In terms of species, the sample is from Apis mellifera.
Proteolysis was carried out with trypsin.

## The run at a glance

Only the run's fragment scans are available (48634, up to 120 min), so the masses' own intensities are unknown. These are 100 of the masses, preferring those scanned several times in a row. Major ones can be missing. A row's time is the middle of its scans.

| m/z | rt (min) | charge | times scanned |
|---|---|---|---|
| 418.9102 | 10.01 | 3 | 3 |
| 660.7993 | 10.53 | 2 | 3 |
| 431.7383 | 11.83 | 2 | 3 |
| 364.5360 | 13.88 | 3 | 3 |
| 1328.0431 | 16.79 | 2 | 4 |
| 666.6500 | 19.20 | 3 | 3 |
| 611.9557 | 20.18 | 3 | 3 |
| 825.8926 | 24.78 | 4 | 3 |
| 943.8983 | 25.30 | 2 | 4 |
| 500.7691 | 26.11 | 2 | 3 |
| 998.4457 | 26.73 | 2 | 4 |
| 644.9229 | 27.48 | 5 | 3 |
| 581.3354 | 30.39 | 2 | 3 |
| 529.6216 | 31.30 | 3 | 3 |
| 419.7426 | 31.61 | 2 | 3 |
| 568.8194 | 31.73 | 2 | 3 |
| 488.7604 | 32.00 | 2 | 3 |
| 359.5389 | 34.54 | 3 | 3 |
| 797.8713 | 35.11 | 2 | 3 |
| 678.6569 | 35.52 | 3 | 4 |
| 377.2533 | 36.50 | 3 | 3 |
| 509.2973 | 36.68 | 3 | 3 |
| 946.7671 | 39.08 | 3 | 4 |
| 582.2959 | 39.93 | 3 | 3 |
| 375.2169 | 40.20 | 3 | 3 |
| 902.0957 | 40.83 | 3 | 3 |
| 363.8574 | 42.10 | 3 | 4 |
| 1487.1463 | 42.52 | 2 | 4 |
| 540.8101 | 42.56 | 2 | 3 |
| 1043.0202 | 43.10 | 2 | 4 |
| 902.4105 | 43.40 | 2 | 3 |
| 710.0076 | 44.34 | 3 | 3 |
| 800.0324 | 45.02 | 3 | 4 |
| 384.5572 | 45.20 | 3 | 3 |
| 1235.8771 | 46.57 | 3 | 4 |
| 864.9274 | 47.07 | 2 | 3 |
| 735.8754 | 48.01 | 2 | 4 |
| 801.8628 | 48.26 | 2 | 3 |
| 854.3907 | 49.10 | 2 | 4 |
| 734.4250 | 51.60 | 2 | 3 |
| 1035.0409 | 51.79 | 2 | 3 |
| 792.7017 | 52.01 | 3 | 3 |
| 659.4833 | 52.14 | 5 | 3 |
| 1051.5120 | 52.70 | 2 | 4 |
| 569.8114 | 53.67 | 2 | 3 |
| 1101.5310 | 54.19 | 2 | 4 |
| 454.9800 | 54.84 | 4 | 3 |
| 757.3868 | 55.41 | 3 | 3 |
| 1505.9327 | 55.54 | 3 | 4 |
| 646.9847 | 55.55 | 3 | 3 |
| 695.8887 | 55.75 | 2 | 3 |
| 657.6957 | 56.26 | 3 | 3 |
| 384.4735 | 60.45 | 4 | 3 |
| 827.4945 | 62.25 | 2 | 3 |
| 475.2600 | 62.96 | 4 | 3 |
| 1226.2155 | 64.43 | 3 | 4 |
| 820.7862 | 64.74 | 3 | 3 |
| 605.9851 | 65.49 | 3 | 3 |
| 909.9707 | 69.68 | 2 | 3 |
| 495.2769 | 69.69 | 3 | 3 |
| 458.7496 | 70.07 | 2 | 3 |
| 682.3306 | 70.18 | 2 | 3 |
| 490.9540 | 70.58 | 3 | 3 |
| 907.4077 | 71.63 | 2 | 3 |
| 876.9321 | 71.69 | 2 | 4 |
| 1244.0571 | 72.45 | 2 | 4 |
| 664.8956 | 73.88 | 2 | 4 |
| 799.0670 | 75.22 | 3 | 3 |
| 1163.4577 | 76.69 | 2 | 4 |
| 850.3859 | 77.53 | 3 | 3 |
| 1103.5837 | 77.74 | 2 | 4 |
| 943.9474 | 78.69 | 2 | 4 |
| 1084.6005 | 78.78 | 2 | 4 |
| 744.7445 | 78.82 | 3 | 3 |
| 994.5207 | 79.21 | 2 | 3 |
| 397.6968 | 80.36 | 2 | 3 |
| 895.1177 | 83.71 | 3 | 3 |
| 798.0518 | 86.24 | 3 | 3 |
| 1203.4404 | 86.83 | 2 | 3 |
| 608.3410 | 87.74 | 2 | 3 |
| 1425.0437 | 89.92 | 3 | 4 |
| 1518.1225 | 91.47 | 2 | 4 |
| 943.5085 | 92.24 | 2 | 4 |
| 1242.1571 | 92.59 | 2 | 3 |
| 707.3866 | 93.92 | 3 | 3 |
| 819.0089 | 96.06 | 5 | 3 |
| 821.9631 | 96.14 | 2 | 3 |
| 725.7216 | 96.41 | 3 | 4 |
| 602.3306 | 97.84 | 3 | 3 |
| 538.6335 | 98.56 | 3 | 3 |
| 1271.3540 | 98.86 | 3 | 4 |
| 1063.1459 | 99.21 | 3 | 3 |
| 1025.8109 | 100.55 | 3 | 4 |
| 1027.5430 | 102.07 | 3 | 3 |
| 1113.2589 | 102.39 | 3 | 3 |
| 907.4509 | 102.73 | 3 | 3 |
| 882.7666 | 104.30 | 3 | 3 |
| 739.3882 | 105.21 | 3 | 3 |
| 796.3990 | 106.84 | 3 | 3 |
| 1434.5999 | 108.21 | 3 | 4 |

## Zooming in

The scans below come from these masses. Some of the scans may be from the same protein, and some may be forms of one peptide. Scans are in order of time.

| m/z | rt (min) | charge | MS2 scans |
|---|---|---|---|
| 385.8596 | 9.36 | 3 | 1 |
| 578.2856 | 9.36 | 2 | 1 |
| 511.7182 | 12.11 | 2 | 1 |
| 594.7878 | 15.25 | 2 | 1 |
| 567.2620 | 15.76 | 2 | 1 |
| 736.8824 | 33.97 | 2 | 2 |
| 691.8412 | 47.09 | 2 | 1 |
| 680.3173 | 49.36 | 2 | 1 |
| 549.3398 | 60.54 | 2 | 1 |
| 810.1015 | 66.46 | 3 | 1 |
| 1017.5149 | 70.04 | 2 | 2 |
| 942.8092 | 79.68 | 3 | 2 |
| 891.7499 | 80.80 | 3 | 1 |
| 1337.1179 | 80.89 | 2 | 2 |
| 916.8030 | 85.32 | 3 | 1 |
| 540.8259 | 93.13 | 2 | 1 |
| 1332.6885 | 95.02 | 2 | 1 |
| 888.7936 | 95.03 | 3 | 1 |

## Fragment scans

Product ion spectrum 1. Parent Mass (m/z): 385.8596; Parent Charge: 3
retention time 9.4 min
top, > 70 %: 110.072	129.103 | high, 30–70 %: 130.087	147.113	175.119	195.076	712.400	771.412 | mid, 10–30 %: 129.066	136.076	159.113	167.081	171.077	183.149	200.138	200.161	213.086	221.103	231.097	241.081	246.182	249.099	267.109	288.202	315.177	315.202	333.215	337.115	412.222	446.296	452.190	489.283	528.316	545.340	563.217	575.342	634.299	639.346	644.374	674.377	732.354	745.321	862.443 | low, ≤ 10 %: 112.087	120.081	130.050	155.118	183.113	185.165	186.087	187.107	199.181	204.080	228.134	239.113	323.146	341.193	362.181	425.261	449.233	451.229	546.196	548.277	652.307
Fragment matches: 147.113 = y1; 246.182 = y2; 333.215 = y3; 446.296 = y4; 575.342 = y5; 712.400 = y6; 129.103 = y1-H2O; 130.087 = y1-NH3; 315.202 = y3-H2O; 412.222 = y7-NH3++; 241.081 = b2-H2O; 563.217 = b5-H2O; 231.097 = a2; 323.146 = int. GQH; 452.190 = int. EGQH; 110.072 = imm. H
ID: EEGQHELSVK, probability 99%
From: Filamin-like isoform X1 (LOC409697, A0A7M7L0I8)

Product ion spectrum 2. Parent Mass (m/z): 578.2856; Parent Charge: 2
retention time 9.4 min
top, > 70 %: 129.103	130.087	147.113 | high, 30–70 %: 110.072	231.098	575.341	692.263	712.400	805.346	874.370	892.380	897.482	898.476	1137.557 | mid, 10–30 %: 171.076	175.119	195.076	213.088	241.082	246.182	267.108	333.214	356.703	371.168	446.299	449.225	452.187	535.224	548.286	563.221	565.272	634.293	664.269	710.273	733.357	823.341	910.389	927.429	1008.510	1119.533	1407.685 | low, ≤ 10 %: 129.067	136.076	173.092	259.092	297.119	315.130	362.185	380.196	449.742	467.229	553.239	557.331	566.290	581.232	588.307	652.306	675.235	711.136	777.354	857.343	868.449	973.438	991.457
Same neutral mass as scan 1, in a different charge state and at about the same time. Recurring here: that scan's y1, y2, y3, y4, y5 and y6.
Fragment matches: 147.113 = y1; 246.182 = y2; 333.214 = y3; 446.299 = y4; 575.341 = y5; 712.400 = y6; 356.703 = y6++; 897.482 = y8; 259.092 = b2; 581.232 = b5; 710.273 = b6; 910.389 = b8; 129.103 = y1-H2O; 130.087 = y1-NH3; 557.331 = y5-H2O; 1008.510 = y9-H2O; 241.082 = b2-H2O; 563.221 = b5-H2O; 692.263 = b6-H2O; 805.346 = b7-H2O; 892.380 = b8-H2O; 991.457 = b9-H2O; 231.098 = a2; 553.239 = a5; 267.108 = int. HE; 297.119 = int. EGQ-H2O; 315.130 = int. EGQ; 362.185 = int. HEL-H2O; 380.196 = int. HEL; 452.187 = int. EGQH; 467.229 = int. HELS; 110.072 = imm. H
ID: EEGQHELSVK, probability 99%
From: Filamin-like isoform X1 (LOC409697, A0A7M7L0I8)

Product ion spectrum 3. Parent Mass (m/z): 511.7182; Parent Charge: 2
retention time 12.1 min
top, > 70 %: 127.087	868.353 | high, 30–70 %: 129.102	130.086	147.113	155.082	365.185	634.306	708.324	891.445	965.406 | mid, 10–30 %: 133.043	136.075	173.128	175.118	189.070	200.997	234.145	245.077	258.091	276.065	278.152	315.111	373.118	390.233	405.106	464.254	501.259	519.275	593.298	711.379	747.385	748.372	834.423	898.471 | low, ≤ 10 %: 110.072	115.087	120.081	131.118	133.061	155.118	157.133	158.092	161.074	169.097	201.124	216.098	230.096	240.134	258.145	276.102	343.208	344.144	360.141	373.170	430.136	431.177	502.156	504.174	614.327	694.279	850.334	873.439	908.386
Fragment matches: 147.113 = y1; 278.152 = y2; 365.185 = y3; 464.254 = y4; 593.298 = y5; 708.324 = y6; 868.353 = y7; 965.406 = y8; 155.082 = b2; 315.111 = b3; 430.136 = b4; 129.102 = y1-H2O; 130.086 = y1-NH3; 127.087 = a2; 230.096 = int. PC(cam)-CO; 245.077 = int. DE; 258.091 = int. PC(cam); 276.065 = int. C(cam)D; 344.144 = int. DEV; 373.118 = int. PC(cam)D; 405.106 = int. C(cam)DE; 431.177 = int. DEVS; 504.174 = int. C(cam)DEV; 133.043 = imm. C(cam)
ID: GPC(cam)DEVSMK, probability 99%
From: Filamin-like isoform X1 (LOC409697, A0A7M7L0I8)

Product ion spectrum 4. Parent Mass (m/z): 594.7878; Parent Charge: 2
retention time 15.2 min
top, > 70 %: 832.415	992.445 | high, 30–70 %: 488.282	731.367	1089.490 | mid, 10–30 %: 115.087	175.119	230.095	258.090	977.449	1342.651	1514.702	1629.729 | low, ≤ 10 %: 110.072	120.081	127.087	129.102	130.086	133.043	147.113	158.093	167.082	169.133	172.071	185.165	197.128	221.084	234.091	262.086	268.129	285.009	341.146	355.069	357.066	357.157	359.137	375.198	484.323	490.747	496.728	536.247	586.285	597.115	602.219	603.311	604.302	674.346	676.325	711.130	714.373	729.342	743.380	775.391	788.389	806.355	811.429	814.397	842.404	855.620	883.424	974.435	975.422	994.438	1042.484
Fragment matches: 175.119 = y1; 375.198 = y3; 488.282 = y4; 603.311 = y5; 674.346 = y6; 731.367 = y7; 832.415 = y8; 992.445 = y9; 496.728 = y9++; 1089.490 = y10; 197.128 = b2; 357.157 = b3; 158.093 = y1-NH3; 814.397 = y8-H2O; 974.435 = y9-H2O; 975.422 = y9-NH3; 536.247 = y10-H2O++; 169.133 = a2; 230.095 = int. PC(cam)-CO; 234.091 = int. C(cam)T-CO; 258.090 = int. PC(cam); 262.086 = int. C(cam)T; 359.137 = int. PC(cam)T; 602.219 = int. PC(cam)TGAD; 133.043 = imm. C(cam)
ID: VPC(cam)TGADLAER, probability 99%
From: Filamin-like isoform X1 (LOC409697, A0A7M7L0I8)

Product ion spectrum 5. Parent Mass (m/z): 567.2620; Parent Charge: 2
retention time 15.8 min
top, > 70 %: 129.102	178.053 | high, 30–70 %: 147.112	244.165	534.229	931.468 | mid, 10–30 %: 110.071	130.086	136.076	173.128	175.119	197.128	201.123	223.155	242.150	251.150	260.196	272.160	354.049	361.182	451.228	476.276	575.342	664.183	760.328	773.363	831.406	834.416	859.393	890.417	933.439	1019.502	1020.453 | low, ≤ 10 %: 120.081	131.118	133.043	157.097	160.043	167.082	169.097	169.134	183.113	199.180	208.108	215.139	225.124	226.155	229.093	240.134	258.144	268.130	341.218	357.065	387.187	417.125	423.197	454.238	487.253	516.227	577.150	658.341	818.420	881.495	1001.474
Fragment matches: 147.112 = y1; 244.165 = y2; 658.341 = y6; 773.363 = y7; 387.187 = y7++; 201.123 = b2; 129.102 = y1-H2O; 130.086 = y1-NH3; 226.155 = y2-H2O; 183.113 = b2-H2O; 173.128 = a2; 133.043 = imm. C(cam)
ID: ISC(cam)DGEDIPK, probability 85%; anything else, probability 15%
From: Filamin-like isoform X1 (LOC409697, A0A7M7L0I8)

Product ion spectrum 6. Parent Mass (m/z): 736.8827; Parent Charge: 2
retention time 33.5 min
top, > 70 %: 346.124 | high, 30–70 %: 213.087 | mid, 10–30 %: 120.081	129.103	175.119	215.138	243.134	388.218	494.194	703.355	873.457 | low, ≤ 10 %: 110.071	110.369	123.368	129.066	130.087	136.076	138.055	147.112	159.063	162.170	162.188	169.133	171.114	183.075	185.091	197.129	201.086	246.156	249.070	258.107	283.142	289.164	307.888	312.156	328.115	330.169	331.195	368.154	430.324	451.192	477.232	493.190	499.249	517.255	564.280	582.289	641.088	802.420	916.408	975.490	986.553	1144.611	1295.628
Fragment matches: 147.112 = y1; 331.195 = y3; 388.218 = y4; 517.255 = y5; 703.355 = y7; 802.420 = y8; 873.457 = y9; 986.553 = y10; 1144.611 = y12; 201.086 = b2; 258.107 = b3; 129.103 = y1-H2O; 130.087 = y1-NH3; 499.249 = y5-H2O; 183.075 = b2-H2O; 368.154 = b5-H2O; 582.289 = b7-H2O
ID: EAGAGTLAVSVEGPSK, probability 99%
From: Filamin-like isoform X1 (LOC409697, A0A7M7L0I8)

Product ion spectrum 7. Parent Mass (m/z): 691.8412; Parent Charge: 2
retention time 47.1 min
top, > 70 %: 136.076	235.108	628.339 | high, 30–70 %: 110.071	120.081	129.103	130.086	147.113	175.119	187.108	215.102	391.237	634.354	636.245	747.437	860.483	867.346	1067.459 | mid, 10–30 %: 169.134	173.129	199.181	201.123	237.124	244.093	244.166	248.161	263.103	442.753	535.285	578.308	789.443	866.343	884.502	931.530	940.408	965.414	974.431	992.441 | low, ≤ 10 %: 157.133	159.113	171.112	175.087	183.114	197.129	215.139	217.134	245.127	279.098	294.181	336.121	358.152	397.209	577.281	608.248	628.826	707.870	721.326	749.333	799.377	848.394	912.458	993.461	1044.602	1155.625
Fragment matches: 147.113 = y1; 294.181 = y2; 391.237 = y3; 535.285 = y5; 634.354 = y6; 747.437 = y7; 884.502 = y8; 442.753 = y8++; 279.098 = b2; 336.121 = b3; 636.245 = b5; 749.333 = b6; 848.394 = b7; 992.441 = b9; 129.103 = y1-H2O; 130.086 = y1-NH3; 974.431 = b9-H2O; 608.248 = a5; 721.326 = a6; 358.152 = int. GYH; 110.071 = imm. H; 120.081 = imm. F; 136.076 = imm. Y
ID: YDGYHIVGSPFK, probability 99%
From: Filamin-like isoform X1 (LOC409697, A0A7M7L0I8)

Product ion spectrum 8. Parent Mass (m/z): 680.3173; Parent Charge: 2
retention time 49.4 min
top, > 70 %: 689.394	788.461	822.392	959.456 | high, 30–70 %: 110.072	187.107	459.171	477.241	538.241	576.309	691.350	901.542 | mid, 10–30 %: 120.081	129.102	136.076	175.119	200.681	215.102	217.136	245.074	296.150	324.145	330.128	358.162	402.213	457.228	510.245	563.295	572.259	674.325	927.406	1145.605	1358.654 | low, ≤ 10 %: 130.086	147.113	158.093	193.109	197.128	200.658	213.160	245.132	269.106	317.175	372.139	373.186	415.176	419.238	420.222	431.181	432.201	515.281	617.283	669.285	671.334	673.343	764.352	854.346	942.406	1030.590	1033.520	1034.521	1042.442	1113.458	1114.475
Fragment matches: 175.119 = y1; 419.238 = y3; 563.295 = y5; 691.350 = y6; 822.392 = y7; 959.456 = y8; 538.241 = b5; 669.285 = b6; 854.346 = b8; 158.093 = y1-NH3; 402.213 = y3-NH3; 673.343 = y6-H2O; 674.325 = y6-NH3; 510.245 = a5; 110.072 = imm. H; 120.081 = imm. F
ID: FN(-nh3)GVHMQGSPFR, probability 70%; anything else, probability 30%
From: Filamin-like isoform X1 (LOC409697, A0A7M7L0I8), if the peptide is right

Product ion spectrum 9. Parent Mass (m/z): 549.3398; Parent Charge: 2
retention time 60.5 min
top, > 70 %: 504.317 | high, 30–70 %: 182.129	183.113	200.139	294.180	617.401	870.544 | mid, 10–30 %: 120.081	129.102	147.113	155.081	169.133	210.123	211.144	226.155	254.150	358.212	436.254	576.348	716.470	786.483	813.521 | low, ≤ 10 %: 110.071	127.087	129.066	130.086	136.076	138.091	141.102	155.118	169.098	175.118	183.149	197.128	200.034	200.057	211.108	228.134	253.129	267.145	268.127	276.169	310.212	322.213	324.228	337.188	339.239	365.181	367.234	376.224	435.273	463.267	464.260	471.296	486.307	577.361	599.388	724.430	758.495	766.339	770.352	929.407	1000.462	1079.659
Fragment matches: 147.113 = y1; 294.180 = y2; 504.317 = y4; 617.401 = y5; 716.470 = y6; 813.521 = y7; 870.544 = y8; 228.134 = b2; 129.102 = y1-H2O; 130.086 = y1-NH3; 276.169 = y2-H2O; 486.307 = y4-H2O; 210.123 = b2-H2O; 211.108 = b2-NH3; 267.145 = b3-H2O; 268.127 = b3-NH3; 365.181 = b4-NH3; 463.267 = b5-H2O; 576.348 = b6-H2O; 786.483 = b8-H2O; 200.139 = a2; 127.087 = int. GP-CO; 155.081 = int. GP; 169.133 = int. PV-CO; 183.149 = int. LP-CO; 197.128 = int. PV; 211.144 = int. LP; 254.150 = int. VGP; 310.212 = int. PVL; 324.228 = int. LPL; 358.212 = int. PLF; 367.234 = int. GPVL; 471.296 = int. LPLF; 120.081 = imm. F
ID: QVGPVLPLFK, probability 99%
From: Filamin-like isoform X1 (LOC409697, A0A7M7L0I8)

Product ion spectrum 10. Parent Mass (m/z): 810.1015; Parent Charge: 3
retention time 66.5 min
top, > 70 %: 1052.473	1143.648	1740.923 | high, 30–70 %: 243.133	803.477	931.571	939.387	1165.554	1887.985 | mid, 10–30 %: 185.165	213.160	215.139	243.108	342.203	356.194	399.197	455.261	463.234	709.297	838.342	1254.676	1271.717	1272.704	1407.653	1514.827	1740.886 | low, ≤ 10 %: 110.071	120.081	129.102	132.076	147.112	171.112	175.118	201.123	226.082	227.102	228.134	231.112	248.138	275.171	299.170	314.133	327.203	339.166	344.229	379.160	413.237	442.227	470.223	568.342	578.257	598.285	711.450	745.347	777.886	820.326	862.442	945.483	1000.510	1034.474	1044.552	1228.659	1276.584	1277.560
Fragment matches: 175.118 = y1; 803.477 = y7; 931.571 = y8; 1143.648 = y10; 1271.717 = y11; 1514.827 = y14; 1740.923 = y16; 1887.985 = y17; 243.133 = b2; 342.203 = b3; 413.237 = b4; 1254.676 = y11-NH3; 215.139 = a2; 171.112 = int. VA; 227.102 = int. PE; 228.134 = int. VQ; 299.170 = int. VAQ; 314.133 = int. PES; 470.223 = int. PESGV; 598.285 = int. PESGVQ; 120.081 = imm. F
ID: LEVAQFPESGVQPDKPATFLVR, probability 99%
From: Filamin-like isoform X1 (LOC409697, A0A7M7L0I8)
Looks chimeric with: VINQILTEMDGMGAK, 2+, precursor 810.41. Ions: 147.112 = y1; 213.160 = b2; 275.171 = y3; 327.203 = b3; 455.261 = b4; 463.234 = y5; 568.342 = b5; 578.257 = y6; 709.297 = y7; 838.342 = y8; 939.387 = y9; 1052.473 = y10; 1165.554 = y11; 1407.653 = y13

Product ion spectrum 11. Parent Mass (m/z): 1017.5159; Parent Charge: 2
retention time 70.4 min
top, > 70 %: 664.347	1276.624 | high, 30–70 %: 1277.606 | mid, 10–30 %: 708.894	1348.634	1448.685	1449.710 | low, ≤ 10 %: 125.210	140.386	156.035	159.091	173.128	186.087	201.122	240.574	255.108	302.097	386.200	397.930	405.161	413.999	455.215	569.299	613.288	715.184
Fragment matches: 664.347 = y5; 1276.624 = y11; 1448.685 = y13; 201.122 = b2; 386.200 = b4; 455.215 = b5-H2O; 569.299 = b6-NH3; 1449.710 = b15-H2O; 173.128 = a2; 186.087 = int. NA
ID: SLNASITAPSGLEEPC(cam)FLK, probability 90%
From: Filamin-like isoform X1 (LOC409697, A0A7M7L0I8)

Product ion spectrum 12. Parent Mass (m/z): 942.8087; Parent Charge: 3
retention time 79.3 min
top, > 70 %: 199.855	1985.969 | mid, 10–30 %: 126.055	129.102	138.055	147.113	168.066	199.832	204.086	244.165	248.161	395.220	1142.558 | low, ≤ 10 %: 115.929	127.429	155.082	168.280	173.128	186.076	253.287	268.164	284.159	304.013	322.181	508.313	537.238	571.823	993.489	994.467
Fragment matches: 147.113 = y1; 248.161 = y2; 508.313 = y4; 1985.969 = y17; 993.489 = y17++; 1142.558 = y20++; 129.102 = y1-H2O; 284.159 = b3-H2O; 173.128 = a2; 268.164 = int. PGL
ID: VTTSGPGLQPEGVMANRPTYFDIFTK, probability 60%; anything else, probability 40%
From: Filamin-like isoform X1 (LOC409697, A0A7M7L0I8), if the peptide is right

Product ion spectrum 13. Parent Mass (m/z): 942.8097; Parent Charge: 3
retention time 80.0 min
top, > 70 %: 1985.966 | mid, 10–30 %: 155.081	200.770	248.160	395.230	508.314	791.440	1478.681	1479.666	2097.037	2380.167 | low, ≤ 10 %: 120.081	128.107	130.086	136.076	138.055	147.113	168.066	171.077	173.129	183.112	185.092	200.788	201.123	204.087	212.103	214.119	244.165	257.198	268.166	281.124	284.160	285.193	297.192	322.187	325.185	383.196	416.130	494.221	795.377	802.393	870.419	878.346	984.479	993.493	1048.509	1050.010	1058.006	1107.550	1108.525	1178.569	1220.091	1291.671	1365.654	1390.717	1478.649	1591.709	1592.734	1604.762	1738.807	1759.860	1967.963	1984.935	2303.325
Fragment matches: 147.113 = y1; 248.160 = y2; 395.230 = y3; 508.314 = y4; 802.393 = y13++; 1759.860 = y15; 1985.966 = y17; 993.493 = y17++; 201.123 = b2; 130.086 = y1-NH3; 1967.963 = y17-H2O; 984.479 = y17-H2O++; 2097.037 = y18-NH3; 1048.509 = y18-H2O++; 183.112 = b2-H2O; 284.160 = b3-H2O; 173.129 = a2; 155.081 = int. GP; 212.103 = int. GPG; 268.166 = int. PGL; 325.185 = int. GPGL; 120.081 = imm. F; 136.076 = imm. Y
ID: VTTSGPGLQPEGVMANRPTYFDIFTK, probability 90%
From: Filamin-like isoform X1 (LOC409697, A0A7M7L0I8)

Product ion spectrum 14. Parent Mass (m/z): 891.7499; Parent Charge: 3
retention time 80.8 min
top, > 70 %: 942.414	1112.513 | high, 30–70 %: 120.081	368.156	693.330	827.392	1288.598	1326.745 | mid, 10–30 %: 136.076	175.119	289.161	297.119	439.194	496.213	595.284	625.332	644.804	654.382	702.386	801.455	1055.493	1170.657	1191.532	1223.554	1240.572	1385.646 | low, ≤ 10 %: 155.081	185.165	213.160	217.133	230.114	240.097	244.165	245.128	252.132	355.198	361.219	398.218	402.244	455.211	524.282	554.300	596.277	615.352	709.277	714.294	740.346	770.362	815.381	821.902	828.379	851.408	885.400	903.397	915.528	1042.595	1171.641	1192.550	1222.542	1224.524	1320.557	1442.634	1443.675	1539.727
Fragment matches: 175.119 = y1; 361.219 = y3; 524.282 = y4; 625.332 = y5; 740.346 = y6; 827.392 = y7; 942.414 = y8; 1055.493 = y9; 1112.513 = y10; 1240.572 = y11; 213.160 = b2; 654.382 = b7; 1320.557 = b12; 1223.554 = y11-NH3; 1222.542 = y22-NH3++; 185.165 = a2; 355.198 = int. PSGI; 120.081 = imm. F; 136.076 = imm. Y
ID: IVSPSGIEDDC(cam)FIQGIDSDTYSVR, probability 99%
From: Filamin-like isoform X1 (LOC409697, A0A7M7L0I8)

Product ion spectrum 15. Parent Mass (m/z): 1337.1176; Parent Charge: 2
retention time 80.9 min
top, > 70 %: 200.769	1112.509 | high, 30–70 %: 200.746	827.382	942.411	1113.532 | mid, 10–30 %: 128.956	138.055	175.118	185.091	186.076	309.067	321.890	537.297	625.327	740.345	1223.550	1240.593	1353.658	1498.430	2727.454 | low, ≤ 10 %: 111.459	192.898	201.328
Same neutral mass as scan 14, in a different charge state and at about the same time. The peaks in common include scan 14's y1, y5, y6, y7, y8 and y10.
Fragment matches: 175.118 = y1; 625.327 = y5; 740.345 = y6; 827.382 = y7; 942.411 = y8; 1112.509 = y10; 1353.658 = y12; 1223.550 = y11-NH3; 185.091 = int. SP
ID: IVSPSGIEDDC(cam)FIQGIDSDTYSVR, probability 90%
From: Filamin-like isoform X1 (LOC409697, A0A7M7L0I8)

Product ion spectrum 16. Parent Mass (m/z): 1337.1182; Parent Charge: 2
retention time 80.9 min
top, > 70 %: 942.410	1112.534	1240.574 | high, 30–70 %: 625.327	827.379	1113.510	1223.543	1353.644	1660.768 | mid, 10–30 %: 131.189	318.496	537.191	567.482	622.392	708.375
Same precursor as scan 15 and at about the same time. Recurring here: scan 15's y5, y7, y8, y10 and y12.
Fragment matches: 625.327 = y5; 827.379 = y7; 942.410 = y8; 1112.534 = y10; 1240.574 = y11; 1353.644 = y12; 1660.768 = y14; 1223.543 = y11-NH3
ID: IVSPSGIEDDC(cam)FIQGIDSDTYSVR, probability 90%
From: Filamin-like isoform X1 (LOC409697, A0A7M7L0I8)

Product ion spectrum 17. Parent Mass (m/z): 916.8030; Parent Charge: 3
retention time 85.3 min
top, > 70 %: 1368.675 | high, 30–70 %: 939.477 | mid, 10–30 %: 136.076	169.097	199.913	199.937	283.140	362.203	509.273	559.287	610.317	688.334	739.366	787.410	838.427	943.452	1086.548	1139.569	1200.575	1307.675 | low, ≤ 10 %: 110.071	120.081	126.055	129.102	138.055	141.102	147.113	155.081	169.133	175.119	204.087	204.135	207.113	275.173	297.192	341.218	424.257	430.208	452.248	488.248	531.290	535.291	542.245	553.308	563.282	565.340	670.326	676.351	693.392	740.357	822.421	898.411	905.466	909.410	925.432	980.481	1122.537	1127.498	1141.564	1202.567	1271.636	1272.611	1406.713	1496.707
Fragment matches: 147.113 = y1; 204.135 = y2; 275.173 = y3; 362.203 = y4; 509.273 = y5; 610.317 = y6; 739.366 = y7; 838.427 = y8; 939.477 = y9; 1086.548 = y10; 1200.575 = y11; 1271.636 = y12; 1368.675 = y13; 559.287 = b6; 688.334 = b7; 943.452 = b10; 1139.569 = b12; 129.102 = y1-H2O; 740.357 = y15-NH3++; 670.326 = b7-H2O; 925.432 = b10-H2O; 207.113 = a2; 531.290 = a6; 141.102 = int. AP-CO; 155.081 = int. GP; 169.097 = int. AP; 283.140 = int. PAN; 341.218 = int. VIGA; 430.208 = int. PANF; 452.248 = int. PTGPV; 120.081 = imm. F; 136.076 = imm. Y
ID: AYGPGIEPTGPVIGAPANFTVETFSAGK, probability 99%
From: Filamin-like isoform X1 (LOC409697, A0A7M7L0I8)

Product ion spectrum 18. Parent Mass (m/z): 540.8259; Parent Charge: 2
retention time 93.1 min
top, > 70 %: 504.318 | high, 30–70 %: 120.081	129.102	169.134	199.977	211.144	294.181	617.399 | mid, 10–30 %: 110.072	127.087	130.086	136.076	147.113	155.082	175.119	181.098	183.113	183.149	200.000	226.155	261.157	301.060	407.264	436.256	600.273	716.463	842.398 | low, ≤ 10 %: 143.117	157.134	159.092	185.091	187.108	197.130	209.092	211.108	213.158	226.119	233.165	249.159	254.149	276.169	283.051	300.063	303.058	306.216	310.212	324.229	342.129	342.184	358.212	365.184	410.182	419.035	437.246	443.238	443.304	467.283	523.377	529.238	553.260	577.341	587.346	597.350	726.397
Against scan 9, the neutral mass is about 17.03 Da lighter. The peaks in common include scan 9's y1, y2, y4, y5 and y6. Moved by the same mass: that scan's b2 to 211.108.
Fragment matches: 147.113 = y1; 294.181 = y2; 407.264 = y3; 504.318 = y4; 617.399 = y5; 716.463 = y6; 211.108 = b2; 365.184 = b4; 577.341 = b6; 129.102 = y1-H2O; 130.086 = y1-NH3; 276.169 = y2-H2O; 183.113 = a2; 254.149 = int. VGP; 310.212 = int. PVL; 324.229 = int. LPL; 358.212 = int. PLF; 120.081 = imm. F
ID: (pyro)-QVGPVLPLFK, probability 99%
From: Filamin-like isoform X1 (LOC409697, A0A7M7L0I8)

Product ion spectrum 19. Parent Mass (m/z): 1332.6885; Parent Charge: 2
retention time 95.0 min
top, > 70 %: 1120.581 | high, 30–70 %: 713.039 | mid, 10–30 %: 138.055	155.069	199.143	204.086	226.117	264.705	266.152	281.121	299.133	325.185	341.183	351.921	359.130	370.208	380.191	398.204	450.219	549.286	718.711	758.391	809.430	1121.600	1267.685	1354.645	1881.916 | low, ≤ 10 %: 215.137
Fragment matches: 450.219 = y4; 549.286 = y5; 809.430 = y7; 1120.581 = y10; 199.143 = b2; 299.133 = int. SGPG; 341.183 = int. VSGP
ID: VVVSGPGVSPVC(cam)TASFPVDFIVDTSK, probability 60%; anything else, probability 40%
From: Filamin-like isoform X1 (LOC409697, A0A7M7L0I8), if the peptide is right

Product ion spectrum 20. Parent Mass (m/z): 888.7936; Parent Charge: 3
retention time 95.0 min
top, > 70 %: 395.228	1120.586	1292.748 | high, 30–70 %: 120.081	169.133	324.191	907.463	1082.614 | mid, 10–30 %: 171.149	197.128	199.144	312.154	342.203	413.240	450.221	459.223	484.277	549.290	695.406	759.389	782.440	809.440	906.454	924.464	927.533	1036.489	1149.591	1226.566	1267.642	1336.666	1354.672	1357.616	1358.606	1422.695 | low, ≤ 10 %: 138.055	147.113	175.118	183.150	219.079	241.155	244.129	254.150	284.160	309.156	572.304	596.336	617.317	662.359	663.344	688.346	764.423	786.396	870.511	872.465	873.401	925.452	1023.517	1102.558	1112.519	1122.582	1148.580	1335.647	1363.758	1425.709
Fragment matches: 147.113 = y1; 450.221 = y4; 549.290 = y5; 662.359 = y6; 809.440 = y7; 924.464 = y8; 1023.517 = y9; 1120.586 = y10; 1267.642 = y11; 1354.672 = y12; 1425.709 = y13; 199.144 = b2; 596.336 = b7; 695.406 = b8; 782.440 = b9; 906.454 = y8-H2O; 1102.558 = y10-H2O; 1336.666 = y12-H2O; 764.423 = b9-H2O; 171.149 = a2; 244.129 = int. VSG; 254.150 = int. PGV; 284.160 = int. VSP; 312.154 = int. PVD; 459.223 = int. FPVD; 572.304 = int. PVDFI; 120.081 = imm. F
ID: VVVSGPGVSPVC(cam)TASFPVDFIVDTSK, probability 99%
From: Filamin-like isoform X1 (LOC409697, A0A7M7L0I8)

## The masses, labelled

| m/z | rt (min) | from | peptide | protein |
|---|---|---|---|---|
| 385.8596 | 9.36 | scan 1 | EEGQHELSVK | Filamin-like isoform X1 (A0A7M7L0I8) |
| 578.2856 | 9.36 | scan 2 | EEGQHELSVK | Filamin-like isoform X1 (A0A7M7L0I8) |
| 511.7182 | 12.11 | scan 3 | GPC(cam)DEVSMK | Filamin-like isoform X1 (A0A7M7L0I8) |
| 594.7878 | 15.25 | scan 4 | VPC(cam)TGADLAER | Filamin-like isoform X1 (A0A7M7L0I8) |
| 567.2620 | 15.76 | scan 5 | ISC(cam)DGEDIPK | Filamin-like isoform X1 (A0A7M7L0I8) |
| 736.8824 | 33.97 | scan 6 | EAGAGTLAVSVEGPSK | Filamin-like isoform X1 (A0A7M7L0I8) |
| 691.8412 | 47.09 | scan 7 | YDGYHIVGSPFK | Filamin-like isoform X1 (A0A7M7L0I8) |
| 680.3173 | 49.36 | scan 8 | FN(-nh3)GVHMQGSPFR (uncertain) | Filamin-like isoform X1 (A0A7M7L0I8), if the peptide is right |
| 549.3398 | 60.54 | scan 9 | QVGPVLPLFK | Filamin-like isoform X1 (A0A7M7L0I8) |
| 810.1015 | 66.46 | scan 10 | LEVAQFPESGVQPDKPATFLVR | Filamin-like isoform X1 (A0A7M7L0I8) |
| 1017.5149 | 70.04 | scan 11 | SLNASITAPSGLEEPC(cam)FLK | Filamin-like isoform X1 (A0A7M7L0I8) |
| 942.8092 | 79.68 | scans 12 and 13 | VTTSGPGLQPEGVMANRPTYFDIFTK | Filamin-like isoform X1 (A0A7M7L0I8) |
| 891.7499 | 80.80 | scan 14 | IVSPSGIEDDC(cam)FIQGIDSDTYSVR | Filamin-like isoform X1 (A0A7M7L0I8) |
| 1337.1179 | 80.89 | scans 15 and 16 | IVSPSGIEDDC(cam)FIQGIDSDTYSVR | Filamin-like isoform X1 (A0A7M7L0I8) |
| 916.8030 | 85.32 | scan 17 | AYGPGIEPTGPVIGAPANFTVETFSAGK | Filamin-like isoform X1 (A0A7M7L0I8) |
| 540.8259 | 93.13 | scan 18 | (pyro)-QVGPVLPLFK | Filamin-like isoform X1 (A0A7M7L0I8) |
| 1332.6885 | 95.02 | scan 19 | VVVSGPGVSPVC(cam)TASFPVDFIVDTSK (uncertain) | Filamin-like isoform X1 (A0A7M7L0I8), if the peptide is right |
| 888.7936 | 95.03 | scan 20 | VVVSGPGVSPVC(cam)TASFPVDFIVDTSK | Filamin-like isoform X1 (A0A7M7L0I8) |

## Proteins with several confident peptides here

- Scans 1, 2, 3, 4, 5, 6, 7, 9, 10, 11, 13, 14, 15, 16, 17, 18 and 20: 13 peptides of Filamin-like isoform X1 (LOC409697, A0A7M7L0I8). These scans cover residues 288-315, 386-411, 649-658, 1345-1370, 1622-1631, 1769-1787, 2054-2069, 2124-2145, 2157-2180, 2288-2310, 2331-2340 and 2385-2393 of its 2432 residues. Scans 8, 12 and 19 may belong here too.